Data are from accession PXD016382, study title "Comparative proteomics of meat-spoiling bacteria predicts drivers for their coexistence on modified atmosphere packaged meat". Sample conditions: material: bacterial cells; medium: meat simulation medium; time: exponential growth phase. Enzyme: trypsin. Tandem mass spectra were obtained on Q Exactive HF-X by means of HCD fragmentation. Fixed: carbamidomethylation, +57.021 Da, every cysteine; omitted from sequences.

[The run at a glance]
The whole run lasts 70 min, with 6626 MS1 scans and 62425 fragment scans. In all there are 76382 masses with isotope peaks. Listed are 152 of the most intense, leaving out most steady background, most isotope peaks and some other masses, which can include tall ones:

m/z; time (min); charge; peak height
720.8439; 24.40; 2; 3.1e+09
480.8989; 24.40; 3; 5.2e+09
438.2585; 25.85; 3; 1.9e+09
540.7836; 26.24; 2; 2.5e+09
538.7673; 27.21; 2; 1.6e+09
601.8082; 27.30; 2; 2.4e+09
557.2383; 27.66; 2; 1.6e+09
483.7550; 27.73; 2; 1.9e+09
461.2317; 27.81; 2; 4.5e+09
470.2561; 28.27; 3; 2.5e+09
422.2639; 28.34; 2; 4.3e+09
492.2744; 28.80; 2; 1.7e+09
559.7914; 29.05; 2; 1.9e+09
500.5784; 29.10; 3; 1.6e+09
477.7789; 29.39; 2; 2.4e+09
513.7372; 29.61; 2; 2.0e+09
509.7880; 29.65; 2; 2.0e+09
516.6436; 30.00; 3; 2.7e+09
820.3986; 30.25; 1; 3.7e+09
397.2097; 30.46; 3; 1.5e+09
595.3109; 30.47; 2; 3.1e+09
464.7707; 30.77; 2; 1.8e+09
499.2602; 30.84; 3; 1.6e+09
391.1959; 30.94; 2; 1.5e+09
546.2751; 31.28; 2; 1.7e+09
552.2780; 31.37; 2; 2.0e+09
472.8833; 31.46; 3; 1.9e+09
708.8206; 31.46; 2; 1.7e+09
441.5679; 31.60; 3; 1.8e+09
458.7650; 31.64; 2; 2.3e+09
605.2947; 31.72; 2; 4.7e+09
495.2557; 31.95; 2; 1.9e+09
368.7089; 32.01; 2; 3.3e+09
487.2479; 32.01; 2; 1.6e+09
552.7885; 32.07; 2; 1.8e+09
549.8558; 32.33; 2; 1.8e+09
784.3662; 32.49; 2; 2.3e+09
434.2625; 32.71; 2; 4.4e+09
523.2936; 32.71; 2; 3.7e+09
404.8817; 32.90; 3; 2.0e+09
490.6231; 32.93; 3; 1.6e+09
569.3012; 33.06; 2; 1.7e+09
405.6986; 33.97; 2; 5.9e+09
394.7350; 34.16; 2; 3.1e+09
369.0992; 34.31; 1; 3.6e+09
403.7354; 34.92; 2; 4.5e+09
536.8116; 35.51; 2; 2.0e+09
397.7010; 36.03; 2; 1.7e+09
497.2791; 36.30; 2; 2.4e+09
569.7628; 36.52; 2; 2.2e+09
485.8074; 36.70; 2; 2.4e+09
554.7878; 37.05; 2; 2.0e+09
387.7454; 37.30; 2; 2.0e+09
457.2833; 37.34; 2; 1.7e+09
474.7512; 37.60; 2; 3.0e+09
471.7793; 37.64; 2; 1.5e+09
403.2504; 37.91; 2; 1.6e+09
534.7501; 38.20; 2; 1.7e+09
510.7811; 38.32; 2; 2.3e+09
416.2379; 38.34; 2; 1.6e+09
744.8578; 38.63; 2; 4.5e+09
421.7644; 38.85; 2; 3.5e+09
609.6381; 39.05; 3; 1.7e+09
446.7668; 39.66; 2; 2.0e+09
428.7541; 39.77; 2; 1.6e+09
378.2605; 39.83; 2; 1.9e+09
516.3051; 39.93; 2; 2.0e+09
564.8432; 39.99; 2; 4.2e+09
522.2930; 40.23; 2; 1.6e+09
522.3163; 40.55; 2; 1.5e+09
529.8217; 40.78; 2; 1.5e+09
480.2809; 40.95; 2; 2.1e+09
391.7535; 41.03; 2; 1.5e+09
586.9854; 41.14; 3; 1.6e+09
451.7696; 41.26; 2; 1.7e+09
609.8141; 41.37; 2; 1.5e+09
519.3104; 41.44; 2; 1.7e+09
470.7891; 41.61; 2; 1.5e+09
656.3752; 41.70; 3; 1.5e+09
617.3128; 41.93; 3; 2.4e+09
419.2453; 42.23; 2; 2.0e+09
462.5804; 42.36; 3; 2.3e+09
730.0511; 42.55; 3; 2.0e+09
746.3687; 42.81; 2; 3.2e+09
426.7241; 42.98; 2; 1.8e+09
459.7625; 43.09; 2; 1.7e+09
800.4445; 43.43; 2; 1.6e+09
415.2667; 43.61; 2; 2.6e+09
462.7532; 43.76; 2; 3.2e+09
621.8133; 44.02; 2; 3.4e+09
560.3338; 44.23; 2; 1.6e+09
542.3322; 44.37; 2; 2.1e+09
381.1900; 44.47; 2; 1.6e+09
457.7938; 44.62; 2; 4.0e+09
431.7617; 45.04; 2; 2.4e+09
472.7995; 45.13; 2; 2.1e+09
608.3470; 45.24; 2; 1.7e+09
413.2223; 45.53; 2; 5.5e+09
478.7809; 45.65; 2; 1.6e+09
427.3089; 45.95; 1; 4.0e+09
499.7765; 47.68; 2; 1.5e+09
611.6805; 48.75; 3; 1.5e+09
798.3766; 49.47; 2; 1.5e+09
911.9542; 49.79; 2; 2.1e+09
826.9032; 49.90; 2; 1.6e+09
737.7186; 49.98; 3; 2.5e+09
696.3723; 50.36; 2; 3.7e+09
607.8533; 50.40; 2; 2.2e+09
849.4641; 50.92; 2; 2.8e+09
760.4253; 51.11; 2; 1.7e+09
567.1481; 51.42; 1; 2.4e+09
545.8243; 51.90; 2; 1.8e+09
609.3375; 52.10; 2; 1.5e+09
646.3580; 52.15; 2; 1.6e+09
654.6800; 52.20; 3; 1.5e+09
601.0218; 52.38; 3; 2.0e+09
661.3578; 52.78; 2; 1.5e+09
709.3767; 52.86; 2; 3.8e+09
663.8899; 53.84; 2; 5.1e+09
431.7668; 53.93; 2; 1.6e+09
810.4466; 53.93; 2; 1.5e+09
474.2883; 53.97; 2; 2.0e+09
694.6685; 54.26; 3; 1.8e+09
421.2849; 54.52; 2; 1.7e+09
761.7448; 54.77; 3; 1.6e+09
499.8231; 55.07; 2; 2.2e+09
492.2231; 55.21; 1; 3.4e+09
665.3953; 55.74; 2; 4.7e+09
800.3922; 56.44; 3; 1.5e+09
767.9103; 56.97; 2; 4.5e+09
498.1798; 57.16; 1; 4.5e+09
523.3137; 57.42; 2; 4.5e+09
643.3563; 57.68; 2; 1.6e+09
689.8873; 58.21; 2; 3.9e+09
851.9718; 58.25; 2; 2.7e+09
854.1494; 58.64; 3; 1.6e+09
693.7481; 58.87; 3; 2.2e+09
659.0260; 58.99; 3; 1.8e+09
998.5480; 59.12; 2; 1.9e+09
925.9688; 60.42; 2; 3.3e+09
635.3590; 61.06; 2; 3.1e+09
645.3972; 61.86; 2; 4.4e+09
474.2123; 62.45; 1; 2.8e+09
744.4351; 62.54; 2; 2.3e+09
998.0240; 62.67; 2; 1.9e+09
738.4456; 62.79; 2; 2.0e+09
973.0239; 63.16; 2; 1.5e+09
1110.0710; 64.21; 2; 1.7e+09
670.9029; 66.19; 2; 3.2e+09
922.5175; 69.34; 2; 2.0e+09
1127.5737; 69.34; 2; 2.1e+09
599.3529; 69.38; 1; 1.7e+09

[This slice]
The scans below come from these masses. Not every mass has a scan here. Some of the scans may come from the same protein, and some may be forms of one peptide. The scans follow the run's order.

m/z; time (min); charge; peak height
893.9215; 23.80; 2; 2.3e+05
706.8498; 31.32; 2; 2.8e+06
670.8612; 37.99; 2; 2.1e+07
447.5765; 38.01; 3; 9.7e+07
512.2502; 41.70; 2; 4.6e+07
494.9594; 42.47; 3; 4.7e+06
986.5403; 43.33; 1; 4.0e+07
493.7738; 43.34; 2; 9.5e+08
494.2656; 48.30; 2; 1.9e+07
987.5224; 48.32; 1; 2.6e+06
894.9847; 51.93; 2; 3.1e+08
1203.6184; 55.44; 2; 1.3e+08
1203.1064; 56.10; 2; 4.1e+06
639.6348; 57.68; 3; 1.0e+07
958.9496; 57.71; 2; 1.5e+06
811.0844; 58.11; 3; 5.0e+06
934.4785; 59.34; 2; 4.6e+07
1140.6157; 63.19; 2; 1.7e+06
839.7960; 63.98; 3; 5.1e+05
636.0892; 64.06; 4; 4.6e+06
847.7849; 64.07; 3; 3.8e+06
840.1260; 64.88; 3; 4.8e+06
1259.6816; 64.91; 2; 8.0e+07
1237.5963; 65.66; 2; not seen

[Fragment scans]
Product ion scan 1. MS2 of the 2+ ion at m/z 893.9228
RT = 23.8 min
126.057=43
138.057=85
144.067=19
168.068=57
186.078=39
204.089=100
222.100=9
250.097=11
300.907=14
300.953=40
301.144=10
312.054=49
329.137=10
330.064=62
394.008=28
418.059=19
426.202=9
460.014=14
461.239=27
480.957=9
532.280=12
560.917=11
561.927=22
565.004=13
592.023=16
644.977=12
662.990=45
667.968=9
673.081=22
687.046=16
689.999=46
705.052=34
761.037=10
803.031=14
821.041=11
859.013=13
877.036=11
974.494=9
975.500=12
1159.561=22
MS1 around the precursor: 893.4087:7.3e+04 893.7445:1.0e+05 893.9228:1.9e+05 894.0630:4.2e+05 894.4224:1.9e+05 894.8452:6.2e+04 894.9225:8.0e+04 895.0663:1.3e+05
Candidates, best first: unassigned

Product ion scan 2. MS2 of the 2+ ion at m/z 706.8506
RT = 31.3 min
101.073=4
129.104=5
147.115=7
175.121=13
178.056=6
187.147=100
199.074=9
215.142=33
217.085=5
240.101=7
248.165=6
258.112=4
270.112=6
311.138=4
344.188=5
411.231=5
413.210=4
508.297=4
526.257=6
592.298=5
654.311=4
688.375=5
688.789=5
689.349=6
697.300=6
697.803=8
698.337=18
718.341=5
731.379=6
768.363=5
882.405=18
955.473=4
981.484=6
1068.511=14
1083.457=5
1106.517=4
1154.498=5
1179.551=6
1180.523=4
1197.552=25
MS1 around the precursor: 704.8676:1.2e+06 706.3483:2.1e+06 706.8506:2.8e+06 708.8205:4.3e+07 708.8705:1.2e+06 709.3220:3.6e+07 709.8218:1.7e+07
Candidates, best first:
1. TIESVNNQDYTK selected as M+1, probability 99%
Peak annotations: 147.115 is y1; 248.165 is y2; 411.231 is y3; 526.257 is y4; 654.311 is y5; 768.363 is y6; 882.405 is y7; 981.484 is y8; 1068.511 is y9; 1197.552 is y10; 215.142 is b2; 344.188 is b3; 129.104 is y1-H2O; 1179.551 is y10-H2O; 1180.523 is y10-NH3; 413.210 is b4-H2O; 187.147 is a2; 199.074 is int(ES-H2O); 217.085 is int(ES); 101.073 is Q immonium

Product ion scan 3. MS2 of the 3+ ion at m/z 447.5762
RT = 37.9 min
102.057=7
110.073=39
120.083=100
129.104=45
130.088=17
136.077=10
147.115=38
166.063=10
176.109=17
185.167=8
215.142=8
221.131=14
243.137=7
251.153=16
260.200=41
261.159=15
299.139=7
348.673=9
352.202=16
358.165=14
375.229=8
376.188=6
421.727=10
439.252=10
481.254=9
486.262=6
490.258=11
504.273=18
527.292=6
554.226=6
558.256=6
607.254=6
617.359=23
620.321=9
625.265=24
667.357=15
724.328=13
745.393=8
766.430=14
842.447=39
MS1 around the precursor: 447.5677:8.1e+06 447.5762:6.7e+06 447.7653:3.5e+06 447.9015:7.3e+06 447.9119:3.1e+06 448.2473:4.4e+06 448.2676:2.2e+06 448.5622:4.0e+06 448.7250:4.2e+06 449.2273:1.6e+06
Candidates, best first:
1. FTIHPGIQADGGK, probability 99%
Peak annotations: 147.115 is y1; 261.159 is y3; 376.188 is y4; 745.393 is y8; 842.447 is y9; 421.727 is y9++; 490.258 is y10++; 766.430 is b7; 129.104 is y1-H2O; 130.088 is y1-NH3; 558.256 is y6-NH3; 221.131 is a2; 215.142 is int(TI); 251.153 is int(IH); 352.202 is int(TIH); 110.073 is H immonium; 120.083 is F immonium
Another precursor seems to contribute: TGEHEAVLEDLK, charge 3, m/z 447.57; its peaks: 260.200 is y2; 375.229 is y3; 504.273 is y4; 554.226 is b5; 617.359 is y5; 625.265 is b6

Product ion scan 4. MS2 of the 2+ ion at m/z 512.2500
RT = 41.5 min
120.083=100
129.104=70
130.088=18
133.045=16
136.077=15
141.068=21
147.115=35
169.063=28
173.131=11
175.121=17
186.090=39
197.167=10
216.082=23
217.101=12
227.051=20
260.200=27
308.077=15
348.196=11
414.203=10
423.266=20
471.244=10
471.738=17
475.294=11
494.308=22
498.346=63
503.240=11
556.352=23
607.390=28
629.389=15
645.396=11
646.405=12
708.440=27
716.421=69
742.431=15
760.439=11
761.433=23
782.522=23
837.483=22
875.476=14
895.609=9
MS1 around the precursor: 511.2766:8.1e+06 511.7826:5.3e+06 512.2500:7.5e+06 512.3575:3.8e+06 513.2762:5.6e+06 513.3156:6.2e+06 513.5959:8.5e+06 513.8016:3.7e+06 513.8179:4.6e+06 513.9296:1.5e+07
Candidates, best first:
1. CM[Oxidation]SMPLIR, probability 99%
Peak annotations: 175.121 is y1; 498.346 is y4; 629.389 is y5; 716.421 is y6; 308.077 is b2; 133.045 is a1; 503.240 is precursor-H2O++
Another precursor seems to contribute: ANETLAYLK, charge 2, m/z 511.79; its peaks: 147.115 is y1; 186.090 is b2; 260.200 is y2; 423.266 is y3; 607.390 is y5; 708.440 is y6; 837.483 is y7

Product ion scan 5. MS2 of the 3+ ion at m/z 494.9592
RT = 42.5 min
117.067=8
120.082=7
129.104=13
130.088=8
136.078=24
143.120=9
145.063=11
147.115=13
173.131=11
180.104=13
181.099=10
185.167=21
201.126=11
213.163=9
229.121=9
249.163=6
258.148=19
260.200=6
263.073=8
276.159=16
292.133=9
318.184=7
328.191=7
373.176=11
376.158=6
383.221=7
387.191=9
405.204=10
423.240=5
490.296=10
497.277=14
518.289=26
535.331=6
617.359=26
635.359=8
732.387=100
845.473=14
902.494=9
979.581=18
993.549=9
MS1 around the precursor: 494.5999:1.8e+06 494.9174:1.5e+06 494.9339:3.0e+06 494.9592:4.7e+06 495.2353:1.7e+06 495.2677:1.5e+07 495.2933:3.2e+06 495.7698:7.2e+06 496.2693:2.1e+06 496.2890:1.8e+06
Candidates, best first:
1. VIYQPTTAIIAHR, probability 45%
2. QIILETIPGLEEK, probability 15%
Peak annotations under the best match: 383.221 is y3; 979.581 is y9; 490.296 is y9++; 213.163 is b2; 185.167 is a2; 136.078 is Y immonium

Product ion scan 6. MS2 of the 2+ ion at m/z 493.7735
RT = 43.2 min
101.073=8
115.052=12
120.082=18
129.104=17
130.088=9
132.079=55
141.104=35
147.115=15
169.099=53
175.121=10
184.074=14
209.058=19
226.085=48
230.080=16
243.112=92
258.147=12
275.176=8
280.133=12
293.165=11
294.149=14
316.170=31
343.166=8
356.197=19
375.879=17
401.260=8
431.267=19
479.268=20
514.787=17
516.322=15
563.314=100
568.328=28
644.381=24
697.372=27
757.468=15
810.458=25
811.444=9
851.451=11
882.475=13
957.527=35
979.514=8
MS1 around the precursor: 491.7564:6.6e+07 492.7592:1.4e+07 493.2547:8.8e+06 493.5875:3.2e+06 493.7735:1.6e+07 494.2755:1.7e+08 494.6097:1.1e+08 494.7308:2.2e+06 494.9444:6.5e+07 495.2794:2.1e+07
Candidates, best first:
1. NDLQEVLR, probability 90%
Peak annotations: 175.121 is y1; 516.322 is y4; 644.381 is y5; 757.468 is y6; 230.080 is b2; 343.166 is b3; 101.073 is Q immonium
Another precursor seems to contribute: NQIPAFIEHGVQK, charge 3, m/z 494.28; its peaks: 147.115 is y1; 243.112 is b2; 275.176 is y2; 356.197 is b3; 431.267 is y4; 568.328 is y5; 697.372 is y6; 810.458 is y7; 957.527 is y8

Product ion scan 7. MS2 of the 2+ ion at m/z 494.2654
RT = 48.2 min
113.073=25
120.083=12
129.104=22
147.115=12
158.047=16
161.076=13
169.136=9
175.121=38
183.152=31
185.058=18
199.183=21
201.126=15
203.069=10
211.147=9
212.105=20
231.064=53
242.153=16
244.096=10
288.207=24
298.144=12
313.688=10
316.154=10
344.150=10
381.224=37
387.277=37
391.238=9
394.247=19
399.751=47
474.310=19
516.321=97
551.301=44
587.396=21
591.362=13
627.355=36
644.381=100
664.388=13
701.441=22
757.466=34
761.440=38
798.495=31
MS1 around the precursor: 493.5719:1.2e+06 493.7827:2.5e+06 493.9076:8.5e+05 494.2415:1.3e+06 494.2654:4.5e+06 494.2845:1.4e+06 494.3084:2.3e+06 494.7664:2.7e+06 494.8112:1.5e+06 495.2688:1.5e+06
Against scan 6, the neutral mass is about 0.98 Da heavier. Shared peaks include that scan's y1, y4, y5 and y6. Moved by the same mass: scan 6's b2 to 231.064, b3 to 344.150.
Candidates, best first:
1. N[Deamidated]DLQEVLR, probability 98%
Peak annotations: 175.121 is y1; 288.207 is y2; 387.277 is y3; 516.321 is y4; 644.381 is y5; 757.466 is y6; 231.064 is b2; 344.150 is b3; 627.355 is y5-NH3; 313.688 is y5-H2O++; 203.069 is a2; 316.154 is a3; 242.153 is int(LQ)

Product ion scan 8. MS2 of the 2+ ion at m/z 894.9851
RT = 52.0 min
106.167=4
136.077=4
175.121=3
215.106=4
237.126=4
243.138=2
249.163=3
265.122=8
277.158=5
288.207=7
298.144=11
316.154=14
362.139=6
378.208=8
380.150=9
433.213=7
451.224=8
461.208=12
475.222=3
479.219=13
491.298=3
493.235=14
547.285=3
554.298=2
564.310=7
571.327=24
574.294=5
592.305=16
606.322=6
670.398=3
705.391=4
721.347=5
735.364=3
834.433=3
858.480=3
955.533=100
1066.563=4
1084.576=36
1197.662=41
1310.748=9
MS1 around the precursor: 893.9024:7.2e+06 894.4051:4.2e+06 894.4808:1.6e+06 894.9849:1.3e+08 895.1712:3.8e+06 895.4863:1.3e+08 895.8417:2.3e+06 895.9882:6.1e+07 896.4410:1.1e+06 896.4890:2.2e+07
Candidates, best first:
1. VDTYIIEPSTVPGEIR, probability 99%
Peak annotations: 175.121 is y1; 288.207 is y2; 571.327 is y5; 670.398 is y6; 858.480 is y8; 955.533 is y9; 1084.576 is y10; 1197.662 is y11; 1310.748 is y12; 215.106 is b2; 316.154 is b3; 479.219 is b4; 592.305 is b5; 705.391 is b6; 834.433 is b7; 554.298 is y5-NH3; 1066.563 is y10-H2O; 298.144 is b3-H2O; 461.208 is b4-H2O; 574.294 is b5-H2O; 451.224 is a4; 564.310 is a5; 237.126 is int(TY-CO); 243.138 is int(IE); 249.163 is int(YI-CO); 265.122 is int(TY); 277.158 is int(YI); 362.139 is int(DTY-H2O); 378.208 is int(TYI); 380.150 is int(DTY); 493.235 is int(DTYI); 136.077 is Y immonium

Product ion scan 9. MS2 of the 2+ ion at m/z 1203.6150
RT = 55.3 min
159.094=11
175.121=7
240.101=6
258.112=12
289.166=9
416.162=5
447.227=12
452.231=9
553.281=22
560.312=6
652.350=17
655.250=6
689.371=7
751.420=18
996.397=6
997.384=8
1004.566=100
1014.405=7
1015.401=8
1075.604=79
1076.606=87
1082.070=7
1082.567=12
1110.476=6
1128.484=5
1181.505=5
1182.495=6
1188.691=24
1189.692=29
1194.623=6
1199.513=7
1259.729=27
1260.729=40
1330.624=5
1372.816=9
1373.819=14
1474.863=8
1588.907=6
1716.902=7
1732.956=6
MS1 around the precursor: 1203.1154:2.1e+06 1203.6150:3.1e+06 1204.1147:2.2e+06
Candidates, best first:
1. EQWNDGSN[Deamidated]TLAIAPGVVVTYNR selected as M+1, probability 80%
2. EQWNDGSNTLAIAPGVVVTYNR selected as M+2, probability 10%
Peak annotations under the best match: 175.121 is y1; 289.166 is y2; 452.231 is y3; 553.281 is y4; 652.350 is y5; 751.420 is y6; 1004.566 is y9; 1075.604 is y10; 1188.691 is y11; 1259.729 is y12; 1372.816 is y13; 1732.956 is y17; 258.112 is b2; 240.101 is b2-H2O; 655.250 is b5-H2O; 1128.484 is b10-H2O; 1199.513 is b11-H2O; 416.162 is int(WND); 159.094 is W immonium; 1076.606 is y10 isotope; 1189.692 is y11 isotope; 1260.729 is y12 isotope; 1373.819 is y13 isotope

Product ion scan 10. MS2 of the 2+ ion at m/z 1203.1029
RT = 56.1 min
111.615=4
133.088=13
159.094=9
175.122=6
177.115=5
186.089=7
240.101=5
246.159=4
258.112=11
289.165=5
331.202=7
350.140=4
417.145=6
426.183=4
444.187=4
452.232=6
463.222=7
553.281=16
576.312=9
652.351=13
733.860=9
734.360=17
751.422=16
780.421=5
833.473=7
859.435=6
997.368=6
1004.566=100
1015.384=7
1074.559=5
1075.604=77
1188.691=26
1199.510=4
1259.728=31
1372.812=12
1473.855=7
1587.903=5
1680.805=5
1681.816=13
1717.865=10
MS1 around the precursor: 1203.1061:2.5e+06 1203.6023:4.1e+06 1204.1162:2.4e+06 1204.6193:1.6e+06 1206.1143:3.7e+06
Candidates, best first:
1. EQWN[Deamidated]DGSNTLAIAPGVVVTYNR, probability 85%
2. EQWNDGSN[Deamidated]TLAIAPGVVVTYNR, probability 5%
Peak annotations under the best match: 175.122 is y1; 289.165 is y2; 452.232 is y3; 553.281 is y4; 652.351 is y5; 751.422 is y6; 1004.566 is y9; 1075.604 is y10; 1188.691 is y11; 1259.728 is y12; 1372.812 is y13; 1473.855 is y14; 1587.903 is y15; 1074.559 is y20++; 258.112 is b2; 240.101 is b2-H2O; 426.183 is b3-H2O; 1015.384 is b9-H2O; 1199.510 is b11-H2O; 417.145 is int(WN[Deamidated]D); 159.094 is W immonium

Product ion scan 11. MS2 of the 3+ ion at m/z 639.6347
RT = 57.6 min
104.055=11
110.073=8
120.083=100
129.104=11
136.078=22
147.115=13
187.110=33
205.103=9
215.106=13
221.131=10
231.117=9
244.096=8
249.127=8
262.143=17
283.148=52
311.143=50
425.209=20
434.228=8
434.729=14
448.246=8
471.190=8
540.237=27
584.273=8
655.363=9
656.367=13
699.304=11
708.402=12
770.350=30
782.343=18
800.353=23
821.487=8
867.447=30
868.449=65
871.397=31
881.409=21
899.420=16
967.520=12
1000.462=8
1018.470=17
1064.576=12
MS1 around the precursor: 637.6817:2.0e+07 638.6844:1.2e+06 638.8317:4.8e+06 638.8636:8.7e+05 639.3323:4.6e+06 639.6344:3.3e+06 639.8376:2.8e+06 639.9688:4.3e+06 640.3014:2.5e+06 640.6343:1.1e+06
Candidates, best first:
1. AMMHLDTVFTMVDYDK, probability 99%
Peak annotations: 147.115 is y1; 262.143 is y2; 425.209 is y3; 540.237 is y4; 770.350 is y6; 871.397 is y7; 1018.470 is y8; 471.190 is b4; 584.273 is b5; 699.304 is b6; 800.353 is b7; 899.420 is b8; 129.104 is y1-H2O; 1000.462 is y8-H2O; 782.343 is b7-H2O; 881.409 is b8-H2O; 187.110 is int(VD-CO); 215.106 is int(VD); 221.131 is int(FT-CO); 231.117 is int(MV); 249.127 is int(FT); 104.055 is M immonium; 110.073 is H immonium; 120.083 is F immonium; 136.078 is Y immonium

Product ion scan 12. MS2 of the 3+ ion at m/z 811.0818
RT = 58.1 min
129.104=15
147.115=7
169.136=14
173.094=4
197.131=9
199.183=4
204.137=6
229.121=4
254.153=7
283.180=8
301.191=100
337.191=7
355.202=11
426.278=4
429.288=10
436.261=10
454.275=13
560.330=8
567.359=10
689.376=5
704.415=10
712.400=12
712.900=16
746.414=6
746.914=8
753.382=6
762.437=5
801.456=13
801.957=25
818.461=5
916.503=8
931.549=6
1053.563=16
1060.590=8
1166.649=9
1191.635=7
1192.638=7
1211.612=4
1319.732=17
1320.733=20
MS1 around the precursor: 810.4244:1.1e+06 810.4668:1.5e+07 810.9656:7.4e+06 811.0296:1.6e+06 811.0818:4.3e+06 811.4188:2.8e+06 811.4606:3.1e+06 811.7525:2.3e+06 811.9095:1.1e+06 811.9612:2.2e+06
Candidates, best first:
1. IDVSSGGFTDKIPSFEDYIAAAK, probability 60%
Peak annotations: 147.115 is y1; 1211.612 is y11; 229.121 is b2

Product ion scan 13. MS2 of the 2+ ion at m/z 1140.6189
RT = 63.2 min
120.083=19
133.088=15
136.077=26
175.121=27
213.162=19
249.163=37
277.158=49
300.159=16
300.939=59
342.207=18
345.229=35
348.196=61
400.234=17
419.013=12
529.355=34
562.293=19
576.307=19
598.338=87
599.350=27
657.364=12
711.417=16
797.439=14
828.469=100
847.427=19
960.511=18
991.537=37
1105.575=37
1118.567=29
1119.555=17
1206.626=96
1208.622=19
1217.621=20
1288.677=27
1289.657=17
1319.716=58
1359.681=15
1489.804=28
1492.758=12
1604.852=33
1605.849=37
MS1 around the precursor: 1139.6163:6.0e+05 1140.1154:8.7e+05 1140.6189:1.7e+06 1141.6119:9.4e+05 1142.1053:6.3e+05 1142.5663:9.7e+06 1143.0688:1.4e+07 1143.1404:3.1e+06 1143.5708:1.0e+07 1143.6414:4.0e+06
Candidates, best first:
1. YLALDVDGLITNYPSDAIGIR selected as M+1, probability 99%
Peak annotations: 175.121 is y1; 345.229 is y3; 529.355 is y5; 828.469 is y8; 991.537 is y9; 1105.575 is y10; 1206.626 is y11; 1319.716 is y12; 1489.804 is y14; 1604.852 is y15; 277.158 is b2; 348.196 is b3; 576.307 is b5; 847.427 is b8; 960.511 is b9; 1288.677 is b12; 657.364 is b6-H2O; 249.163 is a2; 300.159 is int(ALD); 136.077 is Y immonium; 1605.849 is y15 isotope

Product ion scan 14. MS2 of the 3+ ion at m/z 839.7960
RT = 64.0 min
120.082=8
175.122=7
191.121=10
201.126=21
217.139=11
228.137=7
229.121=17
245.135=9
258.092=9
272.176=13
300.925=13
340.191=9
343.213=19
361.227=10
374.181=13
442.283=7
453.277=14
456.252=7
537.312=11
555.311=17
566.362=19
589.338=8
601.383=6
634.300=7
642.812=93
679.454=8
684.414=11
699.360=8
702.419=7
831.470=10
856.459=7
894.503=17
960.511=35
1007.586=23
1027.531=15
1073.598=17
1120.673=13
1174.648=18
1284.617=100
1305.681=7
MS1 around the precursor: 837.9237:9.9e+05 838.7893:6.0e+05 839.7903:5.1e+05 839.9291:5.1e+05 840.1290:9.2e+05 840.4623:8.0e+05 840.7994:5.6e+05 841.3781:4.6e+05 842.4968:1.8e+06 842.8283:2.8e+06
Candidates, best first:
1. EVLNVPELILIPCGNGDEIVAPR, probability 99%
Peak annotations: 175.122 is y1; 272.176 is y2; 343.213 is y3; 442.283 is y4; 684.414 is y6; 856.459 is y8; 1027.531 is y10; 1284.617 is y12; 642.812 is y12++; 699.360 is y13++; 229.121 is b2; 456.252 is b4; 894.503 is b8; 1007.586 is b9; 1120.673 is b10; 634.300 is y12-NH3++; 537.312 is b5-H2O; 201.126 is a2; 228.137 is int(LN); 258.092 is int(PC); 340.191 is int(PEL); 453.277 is int(PELI); 566.362 is int(PELIL)
Another precursor seems to contribute: MLEMTIEELDLSVR, charge 2, m/z 839.94; its peaks: 245.135 is b2; 361.227 is y3; 374.181 is b3; 589.338 is y5; 702.419 is y6; 831.470 is y7; 960.511 is y8; 1073.598 is y9; 1174.648 is y10; 1305.681 is y11

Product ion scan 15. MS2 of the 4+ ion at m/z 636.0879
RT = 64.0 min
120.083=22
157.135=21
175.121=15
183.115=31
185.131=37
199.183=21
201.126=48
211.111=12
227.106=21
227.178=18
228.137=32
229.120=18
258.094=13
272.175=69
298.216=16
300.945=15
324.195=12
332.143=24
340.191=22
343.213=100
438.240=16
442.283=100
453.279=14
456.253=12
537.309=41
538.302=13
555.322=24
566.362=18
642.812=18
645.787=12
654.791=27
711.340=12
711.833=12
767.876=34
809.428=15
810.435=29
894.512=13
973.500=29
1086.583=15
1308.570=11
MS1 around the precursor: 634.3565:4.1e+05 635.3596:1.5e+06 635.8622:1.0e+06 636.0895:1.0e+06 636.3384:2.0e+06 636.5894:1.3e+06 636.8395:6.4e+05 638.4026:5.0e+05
Candidates, best first:
1. EVLNVPELILIPCGNGDEIVAPR plus an aluminium ion in place of three protons (+23.958 Da), site not determined, probability 40%
Peak annotations: 175.121 is y1; 272.175 is y2; 343.213 is y3; 442.283 is y4; 1308.570 is y12; 654.791 is y12++; 711.340 is y13++; 767.876 is y14++; 229.120 is b2; 456.253 is b4; 555.322 is b5; 894.512 is b8; 645.787 is y12-H2O++; 211.111 is b2-H2O; 324.195 is b3-H2O; 438.240 is b4-H2O; 537.309 is b5-H2O; 201.126 is a2; 199.183 is int(LI-CO); 227.106 is int(PE); 227.178 is int(LI); 228.137 is int(LN); 258.094 is int(PC); 340.191 is int(PEL); 453.279 is int(PELI); 566.362 is int(PELIL)

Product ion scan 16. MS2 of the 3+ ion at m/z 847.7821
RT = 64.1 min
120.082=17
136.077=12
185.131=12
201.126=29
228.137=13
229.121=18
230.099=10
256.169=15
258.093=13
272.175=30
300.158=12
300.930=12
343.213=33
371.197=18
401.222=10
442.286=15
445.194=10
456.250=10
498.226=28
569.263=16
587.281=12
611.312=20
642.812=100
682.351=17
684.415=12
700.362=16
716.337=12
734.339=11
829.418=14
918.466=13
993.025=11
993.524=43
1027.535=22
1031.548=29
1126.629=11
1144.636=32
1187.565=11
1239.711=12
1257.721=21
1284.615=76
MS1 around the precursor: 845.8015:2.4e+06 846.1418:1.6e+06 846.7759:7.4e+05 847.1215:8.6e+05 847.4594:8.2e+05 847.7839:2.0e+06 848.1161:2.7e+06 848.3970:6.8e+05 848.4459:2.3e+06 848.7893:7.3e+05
Compared with scan 14, this peptide measures about 23.96 Da heavier. The peaks in common include scan 14's b4, y2, y3, y4, y6, y10, y12 and y12++. Shifted by that mass: scan 14's b8 to 918.466, b9 to 1031.548, b10 to 1144.636.
Candidates, best first:
1. EVLNVPELILIPCGNGDEIVAPR with an aluminium ion in place of three protons (+23.958 Da); the site is not settled, probability 90%
Peak annotations: 272.175 is y2; 343.213 is y3; 442.286 is y4; 684.415 is y6; 1027.535 is y10; 1187.565 is y11; 1284.615 is y12; 642.812 is y12++; 229.121 is b2; 456.250 is b4; 918.466 is b8; 1031.548 is b9; 1144.636 is b10; 1257.721 is b11; 1126.629 is b10-H2O; 1239.711 is b11-H2O; 201.126 is a2; 228.137 is int(LN); 230.099 is int(PC-CO); 258.093 is int(PC)

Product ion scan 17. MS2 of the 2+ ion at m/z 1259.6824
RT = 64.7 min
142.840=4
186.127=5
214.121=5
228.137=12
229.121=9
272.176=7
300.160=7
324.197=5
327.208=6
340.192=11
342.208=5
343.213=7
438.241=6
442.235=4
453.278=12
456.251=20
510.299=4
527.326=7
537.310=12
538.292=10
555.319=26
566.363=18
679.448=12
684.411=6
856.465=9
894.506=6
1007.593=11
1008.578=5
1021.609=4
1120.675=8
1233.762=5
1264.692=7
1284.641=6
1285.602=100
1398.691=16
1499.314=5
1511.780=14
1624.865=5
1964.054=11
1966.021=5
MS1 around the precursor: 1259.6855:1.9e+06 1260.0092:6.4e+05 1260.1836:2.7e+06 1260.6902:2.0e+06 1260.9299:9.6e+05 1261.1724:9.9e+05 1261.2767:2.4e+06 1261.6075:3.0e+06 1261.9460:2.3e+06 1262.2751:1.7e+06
Relative to scan 14, the neutral mass is about 0.98 Da heavier. Shared peaks include that scan's b4, b8, b9, b10, y2, y3, y6 and y8. Shifted by that mass: that scan's y12 to 1285.602.
Candidates, best first:
1. EVLNVPELILIPCGN[Deamidated]GDEIVAPR, probability 95%
Peak annotations: 272.176 is y2; 343.213 is y3; 684.411 is y6; 856.465 is y8; 1285.602 is y12; 1398.691 is y13; 1511.780 is y14; 1624.865 is y15; 1964.054 is y18; 229.121 is b2; 342.208 is b3; 456.251 is b4; 555.319 is b5; 894.506 is b8; 1007.593 is b9; 1120.675 is b10; 1233.762 is b11; 324.197 is b3-H2O; 438.241 is b4-H2O; 537.310 is b5-H2O; 538.292 is b5-NH3; 527.326 is a5; 186.127 is int(NV-CO); 214.121 is int(NV); 228.137 is int(LN); 327.208 is int(VLN); 340.192 is int(PEL); 453.278 is int(PELI); 566.363 is int(PELIL); 679.448 is int(PELILI)

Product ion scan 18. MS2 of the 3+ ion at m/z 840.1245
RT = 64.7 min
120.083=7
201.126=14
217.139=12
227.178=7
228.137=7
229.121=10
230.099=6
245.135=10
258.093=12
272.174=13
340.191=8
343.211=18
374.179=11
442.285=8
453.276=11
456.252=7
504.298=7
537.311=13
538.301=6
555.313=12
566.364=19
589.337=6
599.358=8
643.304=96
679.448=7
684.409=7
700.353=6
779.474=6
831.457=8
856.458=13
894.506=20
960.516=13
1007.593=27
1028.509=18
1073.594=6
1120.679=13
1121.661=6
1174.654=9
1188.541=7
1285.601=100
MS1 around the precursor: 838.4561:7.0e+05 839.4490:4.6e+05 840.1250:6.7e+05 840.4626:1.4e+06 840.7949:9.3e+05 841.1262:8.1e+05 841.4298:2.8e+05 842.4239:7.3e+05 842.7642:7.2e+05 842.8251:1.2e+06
Same neutral mass as scan 17, at another charge and at about the same time. Shared peaks include that scan's b8, b9, b10, y2, y3, y6, y8 and y12.
Candidates, best first:
1. EVLNVPELILIPCGN[Deamidated]GDEIVAPR, probability 95%
Peak annotations: 272.174 is y2; 343.211 is y3; 442.285 is y4; 684.409 is y6; 856.458 is y8; 1028.509 is y10; 1188.541 is y11; 1285.601 is y12; 643.304 is y12++; 229.121 is b2; 456.252 is b4; 555.313 is b5; 894.506 is b8; 1007.593 is b9; 1120.679 is b10; 537.311 is b5-H2O; 538.301 is b5-NH3; 201.126 is a2; 227.178 is int(LI); 228.137 is int(LN); 230.099 is int(PC-CO); 258.093 is int(PC); 340.191 is int(PEL); 453.276 is int(PELI); 566.364 is int(PELIL); 679.448 is int(PELILI)

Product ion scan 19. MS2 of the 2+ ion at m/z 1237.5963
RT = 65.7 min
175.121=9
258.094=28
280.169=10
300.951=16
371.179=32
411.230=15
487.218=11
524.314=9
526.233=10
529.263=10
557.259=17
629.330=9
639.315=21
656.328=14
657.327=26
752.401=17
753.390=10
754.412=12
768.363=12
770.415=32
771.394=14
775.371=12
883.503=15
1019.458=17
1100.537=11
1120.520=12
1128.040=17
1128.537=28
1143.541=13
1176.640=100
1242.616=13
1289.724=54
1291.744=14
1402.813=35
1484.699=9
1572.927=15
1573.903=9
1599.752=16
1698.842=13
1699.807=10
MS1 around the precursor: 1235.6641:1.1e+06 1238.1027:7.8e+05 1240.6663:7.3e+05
Candidates, best first: no confident match

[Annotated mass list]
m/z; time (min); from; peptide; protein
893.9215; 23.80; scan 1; unknown; -
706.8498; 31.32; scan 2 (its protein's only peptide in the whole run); TIESVNNQDYTK selected as M+1; GNAT family N-acetyltransferase (A0AAW9KB32) (rests on one peptide)
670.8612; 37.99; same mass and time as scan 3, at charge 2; FTIHPGIQADGGK; arcA
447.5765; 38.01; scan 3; FTIHPGIQADGGK; arcA
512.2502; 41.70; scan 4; CM[Oxidation]SMPLIR; arcA
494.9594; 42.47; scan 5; VIYQPTTAIIAHR (only a guess); Glycerophosphodiester phosphodiesterase (A0AAW9JXP5), if the peptide is right
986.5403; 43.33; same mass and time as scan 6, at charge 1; NDLQEVLR; arcA
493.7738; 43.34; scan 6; NDLQEVLR; arcA
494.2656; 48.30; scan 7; N[Deamidated]DLQEVLR; arcA
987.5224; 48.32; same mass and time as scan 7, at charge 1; N[Deamidated]DLQEVLR; arcA
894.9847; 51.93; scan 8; VDTYIIEPSTVPGEIR; arcA
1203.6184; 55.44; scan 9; EQWNDGSN[Deamidated]TLAIAPGVVVTYNR selected as M+1 (uncertain); arcA
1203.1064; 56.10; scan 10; EQWN[Deamidated]DGSNTLAIAPGVVVTYNR (site uncertain); arcA
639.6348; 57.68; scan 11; AMMHLDTVFTMVDYDK; arcA
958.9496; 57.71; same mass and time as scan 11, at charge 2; AMMHLDTVFTMVDYDK; arcA
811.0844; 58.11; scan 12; IDVSSGGFTDKIPSFEDYIAAAK (uncertain); Glycerophosphodiester phosphodiesterase (A0AAW9JXP5), if the peptide is right
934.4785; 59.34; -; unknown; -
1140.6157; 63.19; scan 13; YLALDVDGLITNYPSDAIGIR selected as M+1; Glycerophosphodiester phosphodiesterase (A0AAW9JXP5)
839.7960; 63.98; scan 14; EVLNVPELILIPCGNGDEIVAPR; arcA
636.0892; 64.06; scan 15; EVLNVPELILIPCGNGDEIVAPR with an aluminium ion in place of three protons (+23.958 Da); the site is not settled (only a guess); arcA, if the peptide is right
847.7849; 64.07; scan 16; EVLNVPELILIPCGNGDEIVAPR plus an aluminium ion in place of three protons (+23.958 Da), site not determined; arcA
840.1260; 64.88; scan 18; EVLNVPELILIPCGN[Deamidated]GDEIVAPR; arcA
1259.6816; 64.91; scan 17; EVLNVPELILIPCGN[Deamidated]GDEIVAPR; arcA
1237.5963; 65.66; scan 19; unknown; -

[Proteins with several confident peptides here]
- Scans 3, 4, 6, 7, 8, 9, 10, 11, 14, 16, 17 and 18: 7 peptides of Arginine deiminase (arcA, A0AAW9JM70). These scans cover residues 267-311, 316-368 and 400-407 of its 412 residues. Scan 15 may belong here too.